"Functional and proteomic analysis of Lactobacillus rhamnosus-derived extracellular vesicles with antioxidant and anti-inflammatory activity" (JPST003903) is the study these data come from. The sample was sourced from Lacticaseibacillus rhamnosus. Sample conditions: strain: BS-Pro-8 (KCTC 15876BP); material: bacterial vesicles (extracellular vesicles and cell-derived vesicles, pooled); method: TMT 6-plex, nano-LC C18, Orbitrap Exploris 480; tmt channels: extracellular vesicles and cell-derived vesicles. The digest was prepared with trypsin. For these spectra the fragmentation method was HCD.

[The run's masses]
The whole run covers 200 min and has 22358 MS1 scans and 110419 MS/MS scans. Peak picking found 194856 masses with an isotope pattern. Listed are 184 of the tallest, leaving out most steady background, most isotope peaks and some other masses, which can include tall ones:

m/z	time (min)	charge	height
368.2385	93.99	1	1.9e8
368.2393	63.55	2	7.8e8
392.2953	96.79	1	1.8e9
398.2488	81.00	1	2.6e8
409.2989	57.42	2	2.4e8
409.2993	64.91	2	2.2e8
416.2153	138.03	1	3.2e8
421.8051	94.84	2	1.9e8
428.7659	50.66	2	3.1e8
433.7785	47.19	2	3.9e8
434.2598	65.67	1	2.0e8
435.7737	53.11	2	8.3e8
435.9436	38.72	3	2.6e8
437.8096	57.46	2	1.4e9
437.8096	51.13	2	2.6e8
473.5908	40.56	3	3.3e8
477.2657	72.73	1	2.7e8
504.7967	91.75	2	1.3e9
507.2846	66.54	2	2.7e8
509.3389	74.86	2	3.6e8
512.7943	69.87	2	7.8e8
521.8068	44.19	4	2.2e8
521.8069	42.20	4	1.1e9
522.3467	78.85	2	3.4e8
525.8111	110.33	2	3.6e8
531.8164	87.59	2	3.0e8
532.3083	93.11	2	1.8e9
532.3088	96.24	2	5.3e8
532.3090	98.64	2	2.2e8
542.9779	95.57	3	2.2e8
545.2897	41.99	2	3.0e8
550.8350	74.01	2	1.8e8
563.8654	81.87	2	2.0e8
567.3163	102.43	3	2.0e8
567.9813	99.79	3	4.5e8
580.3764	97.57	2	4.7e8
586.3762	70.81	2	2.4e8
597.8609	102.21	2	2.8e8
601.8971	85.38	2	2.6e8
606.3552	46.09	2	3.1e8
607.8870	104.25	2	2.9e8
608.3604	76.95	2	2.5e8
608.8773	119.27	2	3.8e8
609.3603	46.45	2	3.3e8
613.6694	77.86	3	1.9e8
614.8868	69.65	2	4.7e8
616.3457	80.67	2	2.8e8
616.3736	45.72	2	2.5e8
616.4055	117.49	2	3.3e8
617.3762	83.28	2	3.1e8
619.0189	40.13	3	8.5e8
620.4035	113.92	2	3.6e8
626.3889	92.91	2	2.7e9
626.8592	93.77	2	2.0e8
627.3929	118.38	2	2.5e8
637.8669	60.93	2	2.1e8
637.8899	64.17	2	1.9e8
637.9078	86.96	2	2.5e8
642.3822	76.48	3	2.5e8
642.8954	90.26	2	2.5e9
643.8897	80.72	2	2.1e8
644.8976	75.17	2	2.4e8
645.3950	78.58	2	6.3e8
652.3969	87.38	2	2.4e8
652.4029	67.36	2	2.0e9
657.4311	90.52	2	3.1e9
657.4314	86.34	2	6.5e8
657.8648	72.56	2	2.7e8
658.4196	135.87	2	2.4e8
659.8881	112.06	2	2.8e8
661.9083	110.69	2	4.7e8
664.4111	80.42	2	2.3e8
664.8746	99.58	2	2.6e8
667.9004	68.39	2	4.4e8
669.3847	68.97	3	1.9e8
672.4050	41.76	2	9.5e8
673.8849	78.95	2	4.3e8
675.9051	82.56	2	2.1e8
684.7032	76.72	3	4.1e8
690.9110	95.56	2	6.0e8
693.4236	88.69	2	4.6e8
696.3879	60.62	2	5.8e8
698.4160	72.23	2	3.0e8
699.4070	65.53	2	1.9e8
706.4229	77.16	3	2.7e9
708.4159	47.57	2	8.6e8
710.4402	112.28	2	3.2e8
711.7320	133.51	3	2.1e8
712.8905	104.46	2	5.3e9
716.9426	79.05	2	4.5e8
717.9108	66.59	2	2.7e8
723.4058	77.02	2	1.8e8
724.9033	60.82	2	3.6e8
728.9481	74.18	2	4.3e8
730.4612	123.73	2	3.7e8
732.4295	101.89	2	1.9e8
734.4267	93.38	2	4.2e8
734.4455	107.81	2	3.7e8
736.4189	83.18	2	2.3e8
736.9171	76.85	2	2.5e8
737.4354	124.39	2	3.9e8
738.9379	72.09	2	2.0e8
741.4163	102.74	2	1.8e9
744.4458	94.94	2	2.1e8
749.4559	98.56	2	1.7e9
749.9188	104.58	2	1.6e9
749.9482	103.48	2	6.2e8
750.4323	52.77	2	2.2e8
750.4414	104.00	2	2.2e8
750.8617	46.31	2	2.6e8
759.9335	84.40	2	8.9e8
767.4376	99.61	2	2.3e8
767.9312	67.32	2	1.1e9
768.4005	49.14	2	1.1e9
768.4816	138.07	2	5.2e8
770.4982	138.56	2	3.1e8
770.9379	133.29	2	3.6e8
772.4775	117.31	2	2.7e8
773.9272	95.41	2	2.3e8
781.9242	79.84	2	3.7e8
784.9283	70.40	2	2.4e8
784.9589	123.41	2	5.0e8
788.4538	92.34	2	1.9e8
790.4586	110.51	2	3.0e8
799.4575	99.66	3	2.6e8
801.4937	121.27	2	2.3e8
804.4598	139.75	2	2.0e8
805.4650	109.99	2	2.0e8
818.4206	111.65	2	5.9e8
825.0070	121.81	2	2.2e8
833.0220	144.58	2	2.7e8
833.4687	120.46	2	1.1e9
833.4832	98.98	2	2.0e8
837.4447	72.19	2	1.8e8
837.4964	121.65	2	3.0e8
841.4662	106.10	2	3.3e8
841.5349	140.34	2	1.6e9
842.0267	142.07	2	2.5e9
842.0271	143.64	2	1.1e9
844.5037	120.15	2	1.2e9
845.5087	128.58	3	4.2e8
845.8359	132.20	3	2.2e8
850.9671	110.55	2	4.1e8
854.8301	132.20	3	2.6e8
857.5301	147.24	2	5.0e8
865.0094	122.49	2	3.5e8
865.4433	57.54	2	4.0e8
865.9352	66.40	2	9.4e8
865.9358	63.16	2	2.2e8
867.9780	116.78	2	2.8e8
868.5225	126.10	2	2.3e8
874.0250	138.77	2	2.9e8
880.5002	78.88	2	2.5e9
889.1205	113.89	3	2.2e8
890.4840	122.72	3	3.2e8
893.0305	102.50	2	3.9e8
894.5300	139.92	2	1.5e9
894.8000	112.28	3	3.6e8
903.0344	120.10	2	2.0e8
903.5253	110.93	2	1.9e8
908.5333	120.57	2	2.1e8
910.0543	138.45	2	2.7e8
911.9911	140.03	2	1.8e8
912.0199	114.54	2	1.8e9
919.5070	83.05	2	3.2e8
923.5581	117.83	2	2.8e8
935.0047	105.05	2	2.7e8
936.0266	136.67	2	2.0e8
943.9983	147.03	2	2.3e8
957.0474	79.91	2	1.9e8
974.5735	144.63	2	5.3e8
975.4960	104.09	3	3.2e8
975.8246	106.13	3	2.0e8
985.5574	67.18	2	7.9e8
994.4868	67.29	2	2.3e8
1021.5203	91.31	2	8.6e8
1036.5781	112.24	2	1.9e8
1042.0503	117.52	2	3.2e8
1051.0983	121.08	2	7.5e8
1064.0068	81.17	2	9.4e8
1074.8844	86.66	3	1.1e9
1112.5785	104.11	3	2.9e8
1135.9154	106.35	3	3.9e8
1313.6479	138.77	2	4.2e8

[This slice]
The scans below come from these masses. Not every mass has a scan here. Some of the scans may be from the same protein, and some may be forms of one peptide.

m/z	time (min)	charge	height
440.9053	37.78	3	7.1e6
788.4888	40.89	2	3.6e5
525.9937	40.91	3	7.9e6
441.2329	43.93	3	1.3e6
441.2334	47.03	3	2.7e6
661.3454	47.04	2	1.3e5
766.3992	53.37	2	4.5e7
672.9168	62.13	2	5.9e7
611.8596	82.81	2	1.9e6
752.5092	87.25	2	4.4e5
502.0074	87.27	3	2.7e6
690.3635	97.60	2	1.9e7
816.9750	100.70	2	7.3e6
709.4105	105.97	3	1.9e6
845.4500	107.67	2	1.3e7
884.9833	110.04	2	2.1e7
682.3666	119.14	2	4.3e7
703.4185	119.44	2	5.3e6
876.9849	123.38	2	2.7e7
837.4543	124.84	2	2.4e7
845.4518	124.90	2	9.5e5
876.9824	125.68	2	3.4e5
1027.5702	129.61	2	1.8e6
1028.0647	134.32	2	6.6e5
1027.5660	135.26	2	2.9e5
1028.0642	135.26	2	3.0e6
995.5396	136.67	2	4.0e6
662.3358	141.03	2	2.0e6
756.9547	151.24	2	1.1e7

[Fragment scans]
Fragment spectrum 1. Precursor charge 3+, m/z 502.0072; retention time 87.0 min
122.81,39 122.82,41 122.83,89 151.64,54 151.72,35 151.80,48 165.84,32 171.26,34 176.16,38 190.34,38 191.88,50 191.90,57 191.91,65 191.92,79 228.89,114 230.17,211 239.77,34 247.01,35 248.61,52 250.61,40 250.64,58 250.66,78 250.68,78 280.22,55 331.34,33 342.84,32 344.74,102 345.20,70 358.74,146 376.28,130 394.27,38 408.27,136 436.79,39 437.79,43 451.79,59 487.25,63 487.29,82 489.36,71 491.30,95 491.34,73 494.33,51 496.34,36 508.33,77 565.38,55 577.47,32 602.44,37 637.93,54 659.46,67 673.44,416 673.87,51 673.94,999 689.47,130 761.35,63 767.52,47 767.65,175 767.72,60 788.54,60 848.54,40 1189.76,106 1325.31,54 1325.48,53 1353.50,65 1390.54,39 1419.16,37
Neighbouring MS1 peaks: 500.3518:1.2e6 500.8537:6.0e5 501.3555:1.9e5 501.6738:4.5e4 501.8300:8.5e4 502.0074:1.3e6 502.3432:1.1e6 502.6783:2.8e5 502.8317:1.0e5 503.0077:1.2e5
Sequence: [+229.1629]-K[+229.1629]EVSLLK[+229.1629]
ID confidence: 99%
Labelled peaks:
  230.17 tag ion
  358.74 b2^2
  376.28 y1
  408.27 b3^2
  451.79 b4^2
  489.36 y2
  508.33 b5^2
  602.44 y3
  689.47 y4
  788.54 y5

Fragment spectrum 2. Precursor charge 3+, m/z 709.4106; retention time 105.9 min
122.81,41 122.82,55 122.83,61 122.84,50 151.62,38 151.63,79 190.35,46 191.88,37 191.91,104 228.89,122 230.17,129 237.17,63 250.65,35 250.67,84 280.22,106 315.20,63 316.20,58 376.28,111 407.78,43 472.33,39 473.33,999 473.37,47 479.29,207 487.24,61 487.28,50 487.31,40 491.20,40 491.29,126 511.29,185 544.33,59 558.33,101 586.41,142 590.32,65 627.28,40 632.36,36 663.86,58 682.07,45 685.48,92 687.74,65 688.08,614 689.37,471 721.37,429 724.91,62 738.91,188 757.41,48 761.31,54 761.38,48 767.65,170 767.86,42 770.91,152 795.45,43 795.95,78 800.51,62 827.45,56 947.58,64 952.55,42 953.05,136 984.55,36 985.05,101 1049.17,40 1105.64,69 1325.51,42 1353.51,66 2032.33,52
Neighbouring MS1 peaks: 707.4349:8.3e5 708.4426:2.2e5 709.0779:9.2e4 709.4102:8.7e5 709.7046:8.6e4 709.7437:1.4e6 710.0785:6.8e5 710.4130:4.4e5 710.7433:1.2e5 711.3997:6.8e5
Sequence: [+229.1629]-K[+229.1629]M[+15.9949]ATDGTFDVLPK[+229.1629]
ID confidence: 99%
Labelled peaks:
  230.17 tag ion
  237.17 y2^2
  376.28 y1
  473.33 y2
  511.29 b5^2
  586.41 y3
  590.32 b7^2
  663.86 b8^2
  685.48 y4
  688.08 precursor-CH4SO^3
  721.37 b9^2
  770.91 b10^2
  800.51 y5
  827.45 b11^2
  947.58 y6
  1105.64 y8

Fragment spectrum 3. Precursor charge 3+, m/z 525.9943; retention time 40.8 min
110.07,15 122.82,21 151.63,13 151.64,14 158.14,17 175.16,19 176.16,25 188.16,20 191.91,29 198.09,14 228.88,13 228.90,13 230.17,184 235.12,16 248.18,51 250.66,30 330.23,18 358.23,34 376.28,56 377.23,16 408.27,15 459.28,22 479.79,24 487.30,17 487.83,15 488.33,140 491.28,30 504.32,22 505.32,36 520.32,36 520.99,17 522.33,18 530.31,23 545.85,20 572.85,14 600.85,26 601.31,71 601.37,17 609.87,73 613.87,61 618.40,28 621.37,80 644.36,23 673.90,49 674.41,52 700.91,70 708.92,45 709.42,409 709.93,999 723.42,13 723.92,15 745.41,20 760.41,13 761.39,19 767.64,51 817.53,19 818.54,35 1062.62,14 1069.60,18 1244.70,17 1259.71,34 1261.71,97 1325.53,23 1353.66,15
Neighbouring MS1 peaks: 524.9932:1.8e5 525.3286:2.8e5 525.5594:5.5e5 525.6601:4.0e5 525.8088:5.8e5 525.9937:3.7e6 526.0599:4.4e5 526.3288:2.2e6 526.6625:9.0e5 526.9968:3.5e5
Sequence: [+229.1629]-QQDK[+229.1629]LEK[+229.1629]
ID confidence: 99%
Labelled peaks:
  230.17 tag ion
  330.23 a1
  358.23 b1
  376.28 y1
  479.79 b4^2
  488.33 y4^2
  505.32 y2
  520.32 precursor-NH3^3
  545.85 y5^2
  600.85 b6^2
  601.31 b3
  618.40 y3

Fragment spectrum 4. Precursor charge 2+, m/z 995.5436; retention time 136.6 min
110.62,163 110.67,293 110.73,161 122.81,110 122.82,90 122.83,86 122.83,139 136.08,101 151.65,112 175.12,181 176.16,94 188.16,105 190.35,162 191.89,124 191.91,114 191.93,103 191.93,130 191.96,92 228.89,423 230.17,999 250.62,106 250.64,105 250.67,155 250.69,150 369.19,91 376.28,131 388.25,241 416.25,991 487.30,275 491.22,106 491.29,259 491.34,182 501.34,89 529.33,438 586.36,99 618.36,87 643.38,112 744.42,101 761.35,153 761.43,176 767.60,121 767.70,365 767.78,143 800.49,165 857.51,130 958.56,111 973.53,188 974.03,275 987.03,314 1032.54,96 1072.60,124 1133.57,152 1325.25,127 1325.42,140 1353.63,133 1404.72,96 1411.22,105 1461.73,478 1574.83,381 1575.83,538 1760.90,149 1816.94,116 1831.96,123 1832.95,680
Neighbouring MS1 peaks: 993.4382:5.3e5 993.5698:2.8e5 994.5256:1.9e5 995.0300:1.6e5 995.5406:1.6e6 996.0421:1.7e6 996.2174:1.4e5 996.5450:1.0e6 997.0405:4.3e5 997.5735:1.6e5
Sequence: [+229.1629]-WLGGTLTNWNTIQTR
ID confidence: 99%
Labelled peaks:
  175.12 y1
  230.17 tag ion
  388.25 a1
  416.25 b1
  501.34 a2
  529.33 b2
  586.36 b3
  618.36 y5
  643.38 b4
  744.42 b5
  857.51 b6
  958.56 b7
  987.03 precursor-NH3^2
  1072.60 b8
  1133.57 y9
  1404.72 y12
  1461.73 y13
  1574.83 y14
  1575.83 y14 isotope

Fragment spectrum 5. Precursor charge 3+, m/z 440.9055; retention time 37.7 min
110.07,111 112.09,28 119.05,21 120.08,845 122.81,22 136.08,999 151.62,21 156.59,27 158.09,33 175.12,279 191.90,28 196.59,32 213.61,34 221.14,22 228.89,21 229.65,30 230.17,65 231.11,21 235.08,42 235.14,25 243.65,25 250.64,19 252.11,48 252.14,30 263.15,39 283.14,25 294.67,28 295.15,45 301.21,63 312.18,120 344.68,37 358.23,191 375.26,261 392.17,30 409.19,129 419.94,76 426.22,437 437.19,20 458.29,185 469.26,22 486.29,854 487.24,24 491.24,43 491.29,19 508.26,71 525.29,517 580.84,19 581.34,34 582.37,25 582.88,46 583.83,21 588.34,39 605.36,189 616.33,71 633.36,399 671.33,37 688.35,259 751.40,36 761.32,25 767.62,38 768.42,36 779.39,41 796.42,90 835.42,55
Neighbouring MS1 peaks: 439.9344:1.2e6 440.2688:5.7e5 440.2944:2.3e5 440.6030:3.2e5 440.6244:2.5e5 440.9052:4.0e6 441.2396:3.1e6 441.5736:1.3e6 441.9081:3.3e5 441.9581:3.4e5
Sequence: [+229.1629]-AGQFYVNHR
ID confidence: 99%
Labelled peaks:
  110.07 imm(H)
  112.09 imm(R-NH3)
  120.08 imm(F)
  136.08 imm(Y)
  156.59 y2^2
  158.09 y1-NH3
  175.12 y1
  213.61 y3^2
  230.17 tag ion
  252.11 internal NH
  263.15 y4^2
  295.15 y2-NH3
  301.21 b1
  312.18 y2
  344.68 y5^2
  358.23 b2
  409.19 y3-NH3
  426.22 y3
  458.29 a3
  469.26 b3-NH3
  486.29 b3
  508.26 y4-NH3
  525.29 y4
  605.36 a4
  616.33 b4-NH3
  633.36 b4
  671.33 y5-NH3
  688.35 y5
  768.42 a5
  779.39 b5-NH3
  796.42 b5
  835.42 y6

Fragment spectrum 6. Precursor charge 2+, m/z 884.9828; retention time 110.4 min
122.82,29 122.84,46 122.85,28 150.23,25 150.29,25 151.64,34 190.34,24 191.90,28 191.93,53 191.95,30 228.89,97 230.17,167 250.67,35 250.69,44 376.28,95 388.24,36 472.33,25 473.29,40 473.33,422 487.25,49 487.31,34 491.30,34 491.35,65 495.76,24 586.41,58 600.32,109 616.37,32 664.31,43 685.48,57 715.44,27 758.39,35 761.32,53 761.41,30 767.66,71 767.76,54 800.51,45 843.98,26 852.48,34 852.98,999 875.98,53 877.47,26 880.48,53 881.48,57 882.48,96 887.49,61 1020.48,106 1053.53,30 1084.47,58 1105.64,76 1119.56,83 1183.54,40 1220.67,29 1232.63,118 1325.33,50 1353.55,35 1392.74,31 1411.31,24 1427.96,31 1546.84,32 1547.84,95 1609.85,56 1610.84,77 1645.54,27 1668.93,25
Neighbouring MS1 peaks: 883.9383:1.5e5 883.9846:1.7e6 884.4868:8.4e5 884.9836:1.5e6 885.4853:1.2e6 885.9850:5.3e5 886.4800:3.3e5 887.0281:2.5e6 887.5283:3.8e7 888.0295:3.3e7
Compared with scan 2, the neutral mass is about 357.26 Da lighter. Shared peaks include that scan's y1, y2, y3, y4, y5 and y8.
Sequence: [+229.1629]-M[+15.9949]ATDGTFDVLPK[+229.1629]
ID confidence: 99%
Labelled peaks:
  230.17 tag ion
  376.28 y1
  473.33 y2
  586.41 y3
  600.32 b4-CH4SO
  664.31 b4
  685.48 y4
  758.39 b6-CH4SO
  800.51 y5
  852.98 precursor-CH4SO^2
  875.98 precursor-H2O^2
  1020.48 b8-CH4SO
  1084.47 b8
  1105.64 y8
  1119.56 b9-CH4SO
  1183.54 b9
  1220.67 y9
  1232.63 b10-CH4SO

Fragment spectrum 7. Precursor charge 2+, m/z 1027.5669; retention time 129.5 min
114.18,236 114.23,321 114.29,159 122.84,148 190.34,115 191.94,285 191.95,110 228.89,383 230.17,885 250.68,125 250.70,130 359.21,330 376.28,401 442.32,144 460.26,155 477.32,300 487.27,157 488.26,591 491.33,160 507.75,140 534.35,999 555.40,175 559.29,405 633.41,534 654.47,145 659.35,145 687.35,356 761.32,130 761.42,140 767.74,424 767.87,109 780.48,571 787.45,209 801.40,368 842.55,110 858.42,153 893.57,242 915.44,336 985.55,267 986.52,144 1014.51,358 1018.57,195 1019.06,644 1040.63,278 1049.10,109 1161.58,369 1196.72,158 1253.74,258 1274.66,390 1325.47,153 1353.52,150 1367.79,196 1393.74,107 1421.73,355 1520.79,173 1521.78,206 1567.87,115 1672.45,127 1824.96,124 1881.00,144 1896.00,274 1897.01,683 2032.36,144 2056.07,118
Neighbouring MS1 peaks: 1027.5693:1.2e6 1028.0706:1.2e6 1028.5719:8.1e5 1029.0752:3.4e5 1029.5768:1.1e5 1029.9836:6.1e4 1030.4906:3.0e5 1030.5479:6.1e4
Sequence: [+229.1629]-EEAQNGGVFLFVGTK[+229.1629]
ID confidence: 99%
Labelled peaks:
  230.17 tag ion
  359.21 b1
  376.28 y1
  460.26 a2
  477.32 y2
  488.26 b2
  534.35 y3
  559.29 b3
  633.41 y4
  659.35 a4
  687.35 b4
  780.48 y5
  801.40 b5
  858.42 b6
  893.57 y6
  915.44 b7
  986.52 a8
  1014.51 b8
  1018.57 precursor-H2O^2
  1019.06 precursor-NH3^2
  1040.63 y7
  1161.58 b9
  1196.72 y9
  1253.74 y10
  1274.66 b10
  1367.79 y11
  1393.74 a11
  1421.73 b11
  1520.79 b12
Likely co-fragmented peptide: [+229.1629]-LVLVTSINPTPAGEGK[+229.1629] [z=2] - b2 442.32, b3 555.40, b4 654.47, y6 787.45, b6 842.55, y8 985.55

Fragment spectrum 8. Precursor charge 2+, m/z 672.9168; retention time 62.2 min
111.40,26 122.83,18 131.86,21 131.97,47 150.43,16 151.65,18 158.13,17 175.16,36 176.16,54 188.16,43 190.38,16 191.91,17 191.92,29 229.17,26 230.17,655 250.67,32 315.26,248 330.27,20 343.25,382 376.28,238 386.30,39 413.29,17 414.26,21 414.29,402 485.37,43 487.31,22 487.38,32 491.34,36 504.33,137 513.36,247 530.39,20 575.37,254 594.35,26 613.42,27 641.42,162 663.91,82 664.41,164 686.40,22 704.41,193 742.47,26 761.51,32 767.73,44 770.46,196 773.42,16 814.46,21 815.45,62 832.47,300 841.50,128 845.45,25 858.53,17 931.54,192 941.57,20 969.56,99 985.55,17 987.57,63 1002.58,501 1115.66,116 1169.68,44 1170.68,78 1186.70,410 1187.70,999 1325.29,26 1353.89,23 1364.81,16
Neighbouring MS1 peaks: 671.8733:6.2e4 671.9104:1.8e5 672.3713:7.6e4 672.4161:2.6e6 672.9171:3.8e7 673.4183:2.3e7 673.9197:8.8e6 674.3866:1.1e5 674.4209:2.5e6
Sequence: [+229.1629]-IAVQEAQK[+229.1629]
ID confidence: 99%
Labelled peaks:
  230.17 tag ion
  315.26 a1
  343.25 b1
  376.28 y1
  386.30 a2
  414.29 b2
  485.37 a3
  487.31 y2-NH3
  504.33 y2
  513.36 b3
  575.37 y3
  613.42 a4
  641.42 b4
  663.91 precursor-H2O^2
  664.41 precursor-NH3^2
  686.40 y4-H2O
  704.41 y4
  742.47 a5
  770.46 b5
  814.46 y5-H2O
  815.45 y5-NH3
  832.47 y5
  841.50 b6
  931.54 y6
  941.57 a7
  969.56 b7
  985.55 y7-NH3
  1002.58 y7

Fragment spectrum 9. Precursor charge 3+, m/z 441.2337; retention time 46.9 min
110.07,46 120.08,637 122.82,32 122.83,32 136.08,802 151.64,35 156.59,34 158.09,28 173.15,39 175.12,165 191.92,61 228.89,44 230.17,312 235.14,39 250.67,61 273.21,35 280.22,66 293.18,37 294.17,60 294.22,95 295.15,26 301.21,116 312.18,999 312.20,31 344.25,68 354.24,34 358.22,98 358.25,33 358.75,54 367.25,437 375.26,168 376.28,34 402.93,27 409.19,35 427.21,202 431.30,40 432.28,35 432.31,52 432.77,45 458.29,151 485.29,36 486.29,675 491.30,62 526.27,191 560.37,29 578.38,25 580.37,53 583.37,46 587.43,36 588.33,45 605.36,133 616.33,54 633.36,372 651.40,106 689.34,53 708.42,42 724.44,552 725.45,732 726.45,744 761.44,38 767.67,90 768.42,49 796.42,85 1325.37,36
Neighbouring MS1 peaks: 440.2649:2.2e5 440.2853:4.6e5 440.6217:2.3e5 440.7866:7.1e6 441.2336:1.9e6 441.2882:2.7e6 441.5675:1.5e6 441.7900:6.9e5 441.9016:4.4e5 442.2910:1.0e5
Compared with scan 5, this peptide measures about 0.98 Da heavier. Shared peaks include scan 5's b1, b3, b4, b5, y1, y2 and y2^2. Moved by the same mass: that scan's y3 to 427.21, y4 to 526.27, y5 to 689.34.
Sequence: [+229.1629]-AGQFYVN[+0.9840]HR
ID confidence: 99%
Labelled peaks:
  110.07 imm(H)
  120.08 imm(F)
  136.08 imm(Y)
  156.59 y2^2
  158.09 y1-NH3
  175.12 y1
  230.17 tag ion
  273.21 a1
  294.17 y2-H2O
  295.15 y2-NH3
  301.21 b1
  312.18 y2
  409.19 y3-H2O
  427.21 y3
  458.29 a3
  486.29 b3
  526.27 y4
  605.36 a4
  616.33 b4-NH3
  633.36 b4
  689.34 y5
  768.42 a5
  796.42 b5

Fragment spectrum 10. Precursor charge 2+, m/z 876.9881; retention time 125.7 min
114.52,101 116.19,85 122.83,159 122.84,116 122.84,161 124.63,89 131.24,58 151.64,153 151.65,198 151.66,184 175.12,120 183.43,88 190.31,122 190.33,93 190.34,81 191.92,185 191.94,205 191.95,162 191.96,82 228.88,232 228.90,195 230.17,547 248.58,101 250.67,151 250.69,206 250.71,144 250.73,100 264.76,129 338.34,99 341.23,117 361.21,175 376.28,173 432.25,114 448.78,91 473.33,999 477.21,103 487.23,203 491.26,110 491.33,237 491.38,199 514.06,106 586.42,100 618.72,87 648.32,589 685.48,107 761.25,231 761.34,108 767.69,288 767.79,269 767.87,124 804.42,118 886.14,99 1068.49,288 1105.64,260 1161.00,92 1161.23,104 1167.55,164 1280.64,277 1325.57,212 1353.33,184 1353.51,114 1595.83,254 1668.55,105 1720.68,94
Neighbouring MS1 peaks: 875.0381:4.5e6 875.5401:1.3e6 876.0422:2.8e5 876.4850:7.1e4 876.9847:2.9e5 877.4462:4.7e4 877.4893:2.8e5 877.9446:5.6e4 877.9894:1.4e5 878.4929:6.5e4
Relative to scan 6, this peptide measures about 15.99 Da lighter. Shared peaks include scan 6's y1, y2, y3, y4 and y8. Moved by the same mass: that scan's b4 to 648.32, b8 to 1068.49, b9 to 1167.55.
Sequence: [+229.1629]-MATDGTFDVLPK[+229.1629]
ID confidence: 99%
Labelled peaks:
  230.17 tag ion
  361.21 b1
  376.28 y1
  432.25 b2
  473.33 y2
  586.42 y3
  648.32 b4
  685.48 y4
  1068.49 b8
  1105.64 y8
  1167.55 b9
  1280.64 b10

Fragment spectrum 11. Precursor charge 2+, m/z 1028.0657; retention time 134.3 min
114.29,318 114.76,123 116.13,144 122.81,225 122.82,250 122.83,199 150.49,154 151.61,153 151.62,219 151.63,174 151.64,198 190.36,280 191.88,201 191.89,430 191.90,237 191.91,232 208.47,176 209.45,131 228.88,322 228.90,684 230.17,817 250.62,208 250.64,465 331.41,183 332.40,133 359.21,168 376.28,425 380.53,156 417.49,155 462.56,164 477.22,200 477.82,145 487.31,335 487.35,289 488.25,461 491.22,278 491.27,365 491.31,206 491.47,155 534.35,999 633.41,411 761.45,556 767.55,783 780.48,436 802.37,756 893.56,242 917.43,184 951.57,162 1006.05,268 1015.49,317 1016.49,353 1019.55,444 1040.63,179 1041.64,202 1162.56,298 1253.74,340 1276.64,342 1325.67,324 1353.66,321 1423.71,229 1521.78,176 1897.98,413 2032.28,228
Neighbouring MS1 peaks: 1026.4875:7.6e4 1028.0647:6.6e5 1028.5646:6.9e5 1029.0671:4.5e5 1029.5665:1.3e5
Against scan 7, the neutral mass is about 1.00 Da heavier. Shared peaks include that scan's b2, y1, y3, y4, y5, y6, y7 and y10. Moved by the same mass: that scan's b8 to 1015.49, b9 to 1162.56, b12 to 1521.78.
Sequence: [+229.1629]-EEAQN[+0.9840]GGVFLFVGTK[+229.1629]
ID confidence: 98%
Labelled peaks:
  230.17 tag ion
  359.21 b1
  376.28 y1
  488.25 b2
  534.35 y3
  633.41 y4
  780.48 y5
  802.37 b5
  893.56 y6
  1015.49 b8
  1016.49 b8 isotope
  1019.55 precursor-NH3^2
  1040.63 y7
  1041.64 y7 isotope
  1162.56 b9
  1253.74 y10
  1521.78 b12

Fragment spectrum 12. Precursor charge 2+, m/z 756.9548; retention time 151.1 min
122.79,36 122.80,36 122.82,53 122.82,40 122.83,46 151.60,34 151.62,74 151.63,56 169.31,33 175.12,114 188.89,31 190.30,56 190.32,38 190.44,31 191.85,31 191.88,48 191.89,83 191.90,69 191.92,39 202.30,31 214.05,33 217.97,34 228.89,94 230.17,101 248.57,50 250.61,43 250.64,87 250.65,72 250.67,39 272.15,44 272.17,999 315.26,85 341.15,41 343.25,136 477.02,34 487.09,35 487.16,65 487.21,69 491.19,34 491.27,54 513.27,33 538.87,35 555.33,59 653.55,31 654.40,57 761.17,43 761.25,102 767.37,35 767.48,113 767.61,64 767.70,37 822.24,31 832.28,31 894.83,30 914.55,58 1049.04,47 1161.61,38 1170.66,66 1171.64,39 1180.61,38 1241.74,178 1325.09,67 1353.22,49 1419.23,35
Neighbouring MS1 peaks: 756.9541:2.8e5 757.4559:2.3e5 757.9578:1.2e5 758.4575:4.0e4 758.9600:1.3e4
Sequence: [+229.1629]-IPDVLFIVDPR
ID confidence: 90%
Labelled peaks:
  175.12 y1
  230.17 tag ion
  272.17 y2
  315.26 a1
  343.25 b1
  555.33 b3
  654.40 b4
  767.48 b5
  914.55 b6
  1170.66 y10
  1241.74 b9

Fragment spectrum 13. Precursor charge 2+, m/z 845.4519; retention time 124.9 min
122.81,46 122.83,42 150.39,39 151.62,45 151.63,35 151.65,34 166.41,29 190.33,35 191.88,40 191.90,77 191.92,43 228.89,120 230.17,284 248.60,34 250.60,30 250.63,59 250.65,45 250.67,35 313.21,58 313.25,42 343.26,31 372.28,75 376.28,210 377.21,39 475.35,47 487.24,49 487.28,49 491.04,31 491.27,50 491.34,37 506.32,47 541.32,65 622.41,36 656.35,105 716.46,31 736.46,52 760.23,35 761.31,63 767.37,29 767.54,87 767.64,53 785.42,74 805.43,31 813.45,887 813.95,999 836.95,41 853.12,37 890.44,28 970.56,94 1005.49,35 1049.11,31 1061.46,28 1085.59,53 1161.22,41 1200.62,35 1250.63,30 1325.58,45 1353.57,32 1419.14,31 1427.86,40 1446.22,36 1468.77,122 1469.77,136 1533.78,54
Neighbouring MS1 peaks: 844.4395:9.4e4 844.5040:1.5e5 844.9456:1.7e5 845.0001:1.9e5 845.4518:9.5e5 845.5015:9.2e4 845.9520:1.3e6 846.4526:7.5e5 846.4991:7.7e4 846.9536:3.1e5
Sequence: [+229.1629]-M[+15.9949]IDDAYNFVK[+229.1629]
ID confidence: 90%
Labelled peaks:
  230.17 tag ion
  376.28 y1
  377.21 b1
  475.35 y2
  541.32 b3-CH4SO
  622.41 y3
  656.35 b4-CH4SO
  736.46 y4
  813.45 precursor-CH4SO^2
  813.95 precursor-CH4SO^2 isotope
  836.95 precursor-NH3^2
  890.44 b6-CH4SO
  970.56 y6
  1085.59 y7
  1200.62 y8
  1250.63 b9-CH4SO

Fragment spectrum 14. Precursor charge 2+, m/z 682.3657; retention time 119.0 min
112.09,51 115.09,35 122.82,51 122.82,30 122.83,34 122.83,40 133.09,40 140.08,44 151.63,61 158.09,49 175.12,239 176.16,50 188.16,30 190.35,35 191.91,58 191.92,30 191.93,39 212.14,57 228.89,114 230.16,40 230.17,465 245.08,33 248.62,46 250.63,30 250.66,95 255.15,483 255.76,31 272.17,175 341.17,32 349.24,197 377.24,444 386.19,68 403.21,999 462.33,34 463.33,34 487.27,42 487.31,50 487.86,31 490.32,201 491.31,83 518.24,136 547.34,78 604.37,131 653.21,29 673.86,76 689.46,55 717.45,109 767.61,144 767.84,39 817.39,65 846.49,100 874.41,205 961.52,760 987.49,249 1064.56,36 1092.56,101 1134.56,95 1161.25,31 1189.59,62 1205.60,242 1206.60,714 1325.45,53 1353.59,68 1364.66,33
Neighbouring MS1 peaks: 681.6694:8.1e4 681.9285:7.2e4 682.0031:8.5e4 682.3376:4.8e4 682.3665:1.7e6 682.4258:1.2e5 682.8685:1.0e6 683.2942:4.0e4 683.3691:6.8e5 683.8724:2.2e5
Sequence: [+229.1629]-FLGGIEDMPR
ID confidence: 99%
Labelled peaks:
  112.09 imm(R-NH3)
  158.09 y1-NH3
  175.12 y1
  230.17 tag ion
  245.08 internal ED
  255.15 y2-NH3
  272.17 y2
  349.24 a1
  377.24 b1
  386.19 y3-NH3
  403.21 y3
  462.33 a2
  490.32 b2
  518.24 y4
  547.34 b3
  604.37 b4
  689.46 a5
  717.45 b5
  817.39 y7
  846.49 b6
  874.41 y8
  961.52 b7
  987.49 y9
  1064.56 a8
  1092.56 b8

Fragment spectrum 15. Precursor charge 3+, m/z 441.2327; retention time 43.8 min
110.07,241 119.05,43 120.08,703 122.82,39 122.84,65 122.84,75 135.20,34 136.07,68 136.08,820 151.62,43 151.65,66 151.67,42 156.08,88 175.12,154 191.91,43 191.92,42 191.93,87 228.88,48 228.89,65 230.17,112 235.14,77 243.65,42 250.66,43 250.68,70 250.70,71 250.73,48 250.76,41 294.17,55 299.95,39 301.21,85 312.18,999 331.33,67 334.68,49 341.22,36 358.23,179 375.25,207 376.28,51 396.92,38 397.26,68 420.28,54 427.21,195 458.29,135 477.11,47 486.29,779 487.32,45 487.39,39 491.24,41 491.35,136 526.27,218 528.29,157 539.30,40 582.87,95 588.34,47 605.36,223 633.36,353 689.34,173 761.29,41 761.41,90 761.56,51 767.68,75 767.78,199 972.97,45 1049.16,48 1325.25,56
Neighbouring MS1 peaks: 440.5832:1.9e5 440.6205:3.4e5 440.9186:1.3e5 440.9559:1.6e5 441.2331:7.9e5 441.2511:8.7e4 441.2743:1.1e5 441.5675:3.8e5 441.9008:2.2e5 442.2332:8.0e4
Same precursor as scan 9, but 3 min earlier. Recurring here: scan 9's b1, b3, b4, y1, y2, y3, y4 and y5.
Sequence: [+229.1629]-AGQFYVN[+0.9840]HR
ID confidence: 99%
Labelled peaks:
  110.07 imm(H)
  120.08 imm(F)
  136.08 imm(Y)
  175.12 y1
  230.17 tag ion
  294.17 y2-H2O
  301.21 b1
  312.18 y2
  358.23 b2
  427.21 y3
  458.29 a3
  486.29 b3
  526.27 y4
  605.36 a4
  633.36 b4
  689.34 y5

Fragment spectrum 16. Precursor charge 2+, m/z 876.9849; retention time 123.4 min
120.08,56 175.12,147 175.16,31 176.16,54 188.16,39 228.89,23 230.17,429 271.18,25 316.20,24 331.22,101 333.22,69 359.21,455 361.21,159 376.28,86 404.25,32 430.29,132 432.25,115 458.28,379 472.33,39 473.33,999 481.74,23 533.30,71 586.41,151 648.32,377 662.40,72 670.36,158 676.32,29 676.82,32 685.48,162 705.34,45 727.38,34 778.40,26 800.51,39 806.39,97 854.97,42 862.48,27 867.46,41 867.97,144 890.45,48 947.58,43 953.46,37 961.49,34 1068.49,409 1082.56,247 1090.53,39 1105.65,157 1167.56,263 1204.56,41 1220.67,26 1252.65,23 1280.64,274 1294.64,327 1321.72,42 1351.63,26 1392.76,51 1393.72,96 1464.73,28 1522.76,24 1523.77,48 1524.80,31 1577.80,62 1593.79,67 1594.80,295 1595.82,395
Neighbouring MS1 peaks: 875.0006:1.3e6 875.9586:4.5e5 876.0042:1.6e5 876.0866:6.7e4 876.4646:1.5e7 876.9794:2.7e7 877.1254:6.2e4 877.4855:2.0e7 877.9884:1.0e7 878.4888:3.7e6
Same precursor as scan 10, but 2 min earlier. The peaks in common include scan 10's b8, b9, b10, y1, y2, y3, y4 and y8.
Sequence: [+229.1629]-MATDGTFDVLPK[+229.1629]
ID confidence: 99%
Labelled peaks:
  120.08 imm(F)
  230.17 tag ion
  333.22 a1
  361.21 b1
  376.28 y1
  404.25 a2
  432.25 b2
  473.33 y2
  533.30 b3
  586.41 y3
  648.32 b4
  685.48 y4
  705.34 b5
  778.40 a6
  800.51 y5
  806.39 b6
  867.97 precursor-H2O^2
  947.58 y6
  953.46 b7
  1068.49 b8
  1105.65 y8
  1167.56 b9
  1220.67 y9
  1252.65 a10
  1280.64 b10
  1321.72 y10
  1392.76 y11

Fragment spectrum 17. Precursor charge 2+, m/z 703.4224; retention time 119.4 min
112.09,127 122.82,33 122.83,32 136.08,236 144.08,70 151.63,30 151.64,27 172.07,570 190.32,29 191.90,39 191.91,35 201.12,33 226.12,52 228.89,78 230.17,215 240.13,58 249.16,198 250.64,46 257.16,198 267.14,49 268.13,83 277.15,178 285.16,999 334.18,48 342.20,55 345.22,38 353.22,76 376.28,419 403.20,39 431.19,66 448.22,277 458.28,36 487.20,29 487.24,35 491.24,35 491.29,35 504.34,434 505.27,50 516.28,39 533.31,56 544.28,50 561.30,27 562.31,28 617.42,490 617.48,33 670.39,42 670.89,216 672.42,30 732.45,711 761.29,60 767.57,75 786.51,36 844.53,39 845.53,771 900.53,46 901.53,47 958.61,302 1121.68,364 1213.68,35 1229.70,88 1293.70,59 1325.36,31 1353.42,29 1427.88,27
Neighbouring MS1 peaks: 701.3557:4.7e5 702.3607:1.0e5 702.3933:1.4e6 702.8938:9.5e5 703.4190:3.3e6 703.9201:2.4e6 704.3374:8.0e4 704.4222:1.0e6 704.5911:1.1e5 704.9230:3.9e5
Sequence: NGIYIIDLQK[+229.1629]
ID confidence: 90%
Labelled peaks:
  136.08 imm(Y)
  144.08 a2
  172.07 b2
  230.17 tag ion
  249.16 internal IY-CO
  257.16 a3
  267.14 b3-H2O
  268.13 b3-NH3
  277.15 internal IY
  285.16 b3
  334.18 internal GIY
  342.20 internal IID
  376.28 y1
  431.19 b4-NH3
  448.22 b4
  504.34 y2
  505.27 internal YIID
  533.31 a5
  544.28 b5-NH3
  561.30 b5
  617.42 y3
  732.45 y4
  845.53 y5
  958.61 y6
  1121.68 y7

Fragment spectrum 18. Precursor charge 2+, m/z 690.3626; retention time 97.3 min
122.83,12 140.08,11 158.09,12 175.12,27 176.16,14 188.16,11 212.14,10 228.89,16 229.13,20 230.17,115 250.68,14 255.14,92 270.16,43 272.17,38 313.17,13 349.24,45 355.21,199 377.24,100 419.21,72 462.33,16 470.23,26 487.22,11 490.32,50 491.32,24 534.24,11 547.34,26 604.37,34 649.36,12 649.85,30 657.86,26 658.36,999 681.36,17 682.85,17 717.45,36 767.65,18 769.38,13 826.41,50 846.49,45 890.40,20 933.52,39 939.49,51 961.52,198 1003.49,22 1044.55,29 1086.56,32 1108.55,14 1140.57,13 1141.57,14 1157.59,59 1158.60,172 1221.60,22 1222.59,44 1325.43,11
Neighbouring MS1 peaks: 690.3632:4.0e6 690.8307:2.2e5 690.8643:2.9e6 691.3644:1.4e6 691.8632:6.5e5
Compared with scan 14, this peptide measures about 15.99 Da heavier. Recurring here: that scan's b2, b3, b4, b5, b6, b7, y1 and y2. Shifted by that mass: scan 14's b8 to 1108.55, y3 to 419.21, y4 to 534.24, y8 to 890.40, y9 to 1003.49.
Sequence: [+229.1629]-FLGGIEDM[+15.9949]PR
ID confidence: 99%
Labelled peaks:
  158.09 y1-NH3
  175.12 y1
  230.17 tag ion
  255.14 y2-NH3
  272.17 y2
  349.24 a1
  355.21 y3-CH4SO
  377.24 b1
  419.21 y3
  462.33 a2
  470.23 y4-CH4SO
  490.32 b2
  534.24 y4
  547.34 b3
  604.37 b4
  658.36 precursor-CH4SO^2
  681.36 precursor-H2O^2
  717.45 b5
  769.38 y7-CH4SO
  826.41 y8-CH4SO
  846.49 b6
  890.40 y8
  933.52 a7
  939.49 y9-CH4SO
  961.52 b7
  1003.49 y9
  1044.55 b8-CH4SO
  1108.55 b8

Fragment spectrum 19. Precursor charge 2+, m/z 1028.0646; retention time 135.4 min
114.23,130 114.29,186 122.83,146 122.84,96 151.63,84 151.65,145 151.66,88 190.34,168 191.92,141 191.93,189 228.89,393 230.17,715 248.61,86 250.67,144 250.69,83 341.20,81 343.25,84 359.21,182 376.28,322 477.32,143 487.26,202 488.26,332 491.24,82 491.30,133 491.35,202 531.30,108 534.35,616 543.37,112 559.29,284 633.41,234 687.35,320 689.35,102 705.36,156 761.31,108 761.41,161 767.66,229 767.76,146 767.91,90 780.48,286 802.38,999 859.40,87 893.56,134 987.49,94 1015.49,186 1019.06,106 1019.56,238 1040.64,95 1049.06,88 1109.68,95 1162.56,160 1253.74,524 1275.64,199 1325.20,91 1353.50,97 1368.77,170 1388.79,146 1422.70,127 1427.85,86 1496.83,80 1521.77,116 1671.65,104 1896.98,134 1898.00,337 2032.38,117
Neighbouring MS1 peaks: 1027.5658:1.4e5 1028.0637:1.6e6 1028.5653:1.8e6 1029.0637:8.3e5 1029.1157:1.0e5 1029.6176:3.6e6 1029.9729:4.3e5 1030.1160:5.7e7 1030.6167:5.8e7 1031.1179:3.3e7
Same precursor as scan 11. The peaks in common include that scan's b12, y1, y3, y4, y5, y6, y7 and y10.
Sequence: [+229.1629]-EEAQN[+0.9840]GGVFLFVGTK[+229.1629]
ID confidence: 99%
Labelled peaks:
  230.17 tag ion
  359.21 b1
  376.28 y1
  477.32 y2
  488.26 b2
  531.30 a3
  534.35 y3
  559.29 b3
  633.41 y4
  687.35 b4
  780.48 y5
  802.38 b5
  859.40 b6
  893.56 y6
  987.49 a8
  1015.49 b8
  1019.06 precursor-H2O^2
  1019.56 precursor-NH3^2
  1040.64 y7
  1162.56 b9
  1253.74 y10
  1275.64 b10
  1368.77 y11
  1422.70 b11
  1496.83 y12
  1521.77 b12

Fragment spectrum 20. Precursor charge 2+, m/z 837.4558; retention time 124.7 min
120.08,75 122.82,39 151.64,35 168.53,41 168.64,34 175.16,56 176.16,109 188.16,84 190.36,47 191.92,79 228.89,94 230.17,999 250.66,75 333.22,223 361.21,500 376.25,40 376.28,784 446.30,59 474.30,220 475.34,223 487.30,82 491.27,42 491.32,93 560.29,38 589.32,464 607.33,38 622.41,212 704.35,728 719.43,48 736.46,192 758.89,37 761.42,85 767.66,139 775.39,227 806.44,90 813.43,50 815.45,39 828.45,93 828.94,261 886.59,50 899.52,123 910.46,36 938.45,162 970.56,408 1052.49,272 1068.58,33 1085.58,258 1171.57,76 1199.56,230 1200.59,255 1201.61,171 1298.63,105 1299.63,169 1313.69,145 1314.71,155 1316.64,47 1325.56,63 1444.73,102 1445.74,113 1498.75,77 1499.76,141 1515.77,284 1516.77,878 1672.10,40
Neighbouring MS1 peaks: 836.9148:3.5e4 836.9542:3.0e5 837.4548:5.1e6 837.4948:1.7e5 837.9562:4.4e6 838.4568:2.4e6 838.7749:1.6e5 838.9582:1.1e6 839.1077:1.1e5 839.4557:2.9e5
Compared with scan 13, the neutral mass is about 15.99 Da lighter. Recurring here: scan 13's y1, y2, y3, y4, y6 and y7. Moved by the same mass: scan 13's b1 to 361.21.
Sequence: [+229.1629]-MIDDAYNFVK[+229.1629]
ID confidence: 99%
Labelled peaks:
  120.08 imm(F)
  230.17 tag ion
  333.22 a1
  361.21 b1
  376.28 y1
  446.30 a2
  474.30 b2
  475.34 y2
  589.32 b3
  622.41 y3
  704.35 b4
  719.43 y4-NH3
  736.46 y4
  775.39 b5
  828.45 precursor-H2O^2
  828.94 precursor-NH3^2
  899.52 y5
  938.45 b6
  970.56 y6
  1052.49 b7
  1085.58 y7
  1171.57 a8
  1199.56 b8
  1298.63 b9
  1313.69 y9

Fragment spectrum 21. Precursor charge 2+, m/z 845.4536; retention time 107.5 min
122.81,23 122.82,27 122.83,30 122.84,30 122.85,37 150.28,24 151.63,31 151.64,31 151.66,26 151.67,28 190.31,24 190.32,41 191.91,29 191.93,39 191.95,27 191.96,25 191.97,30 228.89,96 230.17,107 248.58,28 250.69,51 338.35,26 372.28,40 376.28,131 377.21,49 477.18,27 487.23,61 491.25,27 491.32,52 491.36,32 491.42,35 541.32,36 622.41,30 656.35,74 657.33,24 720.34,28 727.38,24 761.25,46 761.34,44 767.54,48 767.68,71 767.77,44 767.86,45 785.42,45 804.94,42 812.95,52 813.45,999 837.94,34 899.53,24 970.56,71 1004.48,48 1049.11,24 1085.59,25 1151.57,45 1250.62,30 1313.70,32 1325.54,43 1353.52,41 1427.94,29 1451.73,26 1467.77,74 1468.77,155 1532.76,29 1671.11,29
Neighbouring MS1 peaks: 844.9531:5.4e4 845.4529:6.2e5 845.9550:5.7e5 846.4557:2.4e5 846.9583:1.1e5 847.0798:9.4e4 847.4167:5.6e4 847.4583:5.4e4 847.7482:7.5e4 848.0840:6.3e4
Same precursor as scan 13, but 17 min earlier. The peaks in common include that scan's b1, y1, y3, y6 and y7.
Sequence: [+229.1629]-M[+15.9949]IDDAYNFVK[+229.1629]
ID confidence: 90%
Labelled peaks:
  230.17 tag ion
  376.28 y1
  377.21 b1
  541.32 b3-CH4SO
  622.41 y3
  656.35 b4-CH4SO
  720.34 b4
  727.38 b5-CH4SO
  813.45 precursor-CH4SO^2
  899.53 y5
  970.56 y6
  1004.48 b7-CH4SO
  1085.59 y7
  1151.57 b8-CH4SO
  1313.70 y9

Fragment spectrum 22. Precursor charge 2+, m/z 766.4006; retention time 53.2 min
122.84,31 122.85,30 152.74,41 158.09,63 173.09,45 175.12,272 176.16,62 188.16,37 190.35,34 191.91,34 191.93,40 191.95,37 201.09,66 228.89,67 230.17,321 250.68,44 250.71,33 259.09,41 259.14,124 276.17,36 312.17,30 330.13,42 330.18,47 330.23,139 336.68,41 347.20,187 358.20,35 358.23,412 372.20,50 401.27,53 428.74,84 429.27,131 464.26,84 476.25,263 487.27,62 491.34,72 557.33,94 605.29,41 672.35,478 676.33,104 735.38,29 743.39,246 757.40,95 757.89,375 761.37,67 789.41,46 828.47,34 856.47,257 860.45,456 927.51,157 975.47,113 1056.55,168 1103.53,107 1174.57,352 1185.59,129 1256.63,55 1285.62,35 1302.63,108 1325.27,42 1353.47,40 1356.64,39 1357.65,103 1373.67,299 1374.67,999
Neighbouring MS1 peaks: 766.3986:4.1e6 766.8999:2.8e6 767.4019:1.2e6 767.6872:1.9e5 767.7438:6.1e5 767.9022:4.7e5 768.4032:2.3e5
Sequence: [+229.1629]-QAQDAIAEEATR
ID confidence: 99%
Labelled peaks:
  158.09 y1-NH3
  173.09 internal AT
  175.12 y1
  201.09 internal AE
  230.17 tag ion
  259.09 internal EE
  259.14 y2-NH3
  276.17 y2
  330.13 internal AEE
  330.18 y3-NH3
  330.23 a1
  347.20 y3
  358.23 b1
  401.27 a2
  429.27 b2
  476.25 y4
  557.33 b3
  605.29 y5
  672.35 b4
  676.33 y6
  743.39 b5
  757.40 precursor-H2O^2
  757.89 precursor-NH3^2
  789.41 y7
  828.47 a6
  856.47 b6
  860.45 y8
  927.51 b7
  975.47 y9
  1056.55 b8
  1103.53 y10
  1174.57 y11
  1185.59 b9
  1256.63 b10

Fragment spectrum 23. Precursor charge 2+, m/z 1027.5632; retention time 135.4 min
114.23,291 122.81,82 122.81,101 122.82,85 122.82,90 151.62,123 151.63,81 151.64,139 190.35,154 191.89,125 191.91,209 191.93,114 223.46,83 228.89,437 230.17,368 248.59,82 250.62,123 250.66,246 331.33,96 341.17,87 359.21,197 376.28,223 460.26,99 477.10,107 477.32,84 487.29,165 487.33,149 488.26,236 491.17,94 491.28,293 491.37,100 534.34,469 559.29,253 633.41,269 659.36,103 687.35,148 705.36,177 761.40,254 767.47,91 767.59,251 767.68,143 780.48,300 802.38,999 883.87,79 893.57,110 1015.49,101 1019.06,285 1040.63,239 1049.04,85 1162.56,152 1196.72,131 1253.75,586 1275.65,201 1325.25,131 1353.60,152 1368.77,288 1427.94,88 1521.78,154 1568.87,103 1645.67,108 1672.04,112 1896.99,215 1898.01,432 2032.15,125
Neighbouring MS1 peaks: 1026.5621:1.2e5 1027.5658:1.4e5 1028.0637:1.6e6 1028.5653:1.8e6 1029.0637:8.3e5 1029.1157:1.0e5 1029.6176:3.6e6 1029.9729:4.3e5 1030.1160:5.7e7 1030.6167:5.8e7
Same precursor as scan 7, but 6 min later. The peaks in common include that scan's y2, y3, y4, y5, y6, y7, y9 and y10.
Sequence: [+229.1629]-EEAQNGGVFLFVGTK[+229.1629]
ID confidence: 90%
Labelled peaks:
  230.17 tag ion
  359.21 b1
  376.28 y1
  460.26 a2
  477.32 y2
  488.26 b2
  534.34 y3
  559.29 b3
  633.41 y4
  659.36 a4
  687.35 b4
  780.48 y5
  893.57 y6
  1019.06 precursor-NH3^2
  1040.63 y7
  1196.72 y9
  1253.75 y10

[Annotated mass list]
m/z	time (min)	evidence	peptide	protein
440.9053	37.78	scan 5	[+229.1629]-AGQFYVNHR	rpsB
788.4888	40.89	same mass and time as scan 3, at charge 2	[+229.1629]-QQDK[+229.1629]LEK[+229.1629]	rpsB
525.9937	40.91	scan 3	[+229.1629]-QQDK[+229.1629]LEK[+229.1629]	rpsB
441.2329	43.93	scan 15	[+229.1629]-AGQFYVN[+0.9840]HR	rpsB
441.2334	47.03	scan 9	[+229.1629]-AGQFYVN[+0.9840]HR	rpsB
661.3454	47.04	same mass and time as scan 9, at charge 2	[+229.1629]-AGQFYVN[+0.9840]HR	rpsB
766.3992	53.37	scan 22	[+229.1629]-QAQDAIAEEATR	rpsB
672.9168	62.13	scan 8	[+229.1629]-IAVQEAQK[+229.1629]	rpsB
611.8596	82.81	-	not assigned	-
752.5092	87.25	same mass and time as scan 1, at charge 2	[+229.1629]-K[+229.1629]EVSLLK[+229.1629]	rpsB
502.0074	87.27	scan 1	[+229.1629]-K[+229.1629]EVSLLK[+229.1629]	rpsB
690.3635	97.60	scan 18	[+229.1629]-FLGGIEDM[+15.9949]PR	rpsB
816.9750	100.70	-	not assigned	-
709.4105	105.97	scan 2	[+229.1629]-K[+229.1629]M[+15.9949]ATDGTFDVLPK[+229.1629]	rpsB
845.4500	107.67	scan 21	[+229.1629]-M[+15.9949]IDDAYNFVK[+229.1629]	rpsB
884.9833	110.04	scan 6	[+229.1629]-M[+15.9949]ATDGTFDVLPK[+229.1629]	rpsB
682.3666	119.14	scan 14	[+229.1629]-FLGGIEDMPR	rpsB
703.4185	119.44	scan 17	NGIYIIDLQK[+229.1629]	rpsB
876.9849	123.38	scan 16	[+229.1629]-MATDGTFDVLPK[+229.1629]	rpsB
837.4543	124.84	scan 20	[+229.1629]-MIDDAYNFVK[+229.1629]	rpsB
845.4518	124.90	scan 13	[+229.1629]-M[+15.9949]IDDAYNFVK[+229.1629]	rpsB
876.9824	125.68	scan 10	[+229.1629]-MATDGTFDVLPK[+229.1629]	rpsB
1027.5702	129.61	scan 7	[+229.1629]-EEAQNGGVFLFVGTK[+229.1629]	rpsB
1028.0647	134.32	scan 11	[+229.1629]-EEAQN[+0.9840]GGVFLFVGTK[+229.1629]	rpsB
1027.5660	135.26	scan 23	[+229.1629]-EEAQNGGVFLFVGTK[+229.1629]	rpsB
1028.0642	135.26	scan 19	[+229.1629]-EEAQN[+0.9840]GGVFLFVGTK[+229.1629]	rpsB
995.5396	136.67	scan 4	[+229.1629]-WLGGTLTNWNTIQTR	rpsB
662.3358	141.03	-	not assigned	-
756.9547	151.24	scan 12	[+229.1629]-IPDVLFIVDPR	rpsB

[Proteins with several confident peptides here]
- Scans 1, 2, 3, 4, 5, 6, 7, 8, 9, 10, 11, 12, 13, 14, 15, 16, 17, 18, 19, 20, 21, 22 and 23: 13 peptides of Small ribosomal subunit protein uS2 (rpsB, A0A2A5L7A9). These scans cover residues 36-45, 49-73, 75-110, 119-138, 140-167 and 171-178 of its 262 residues.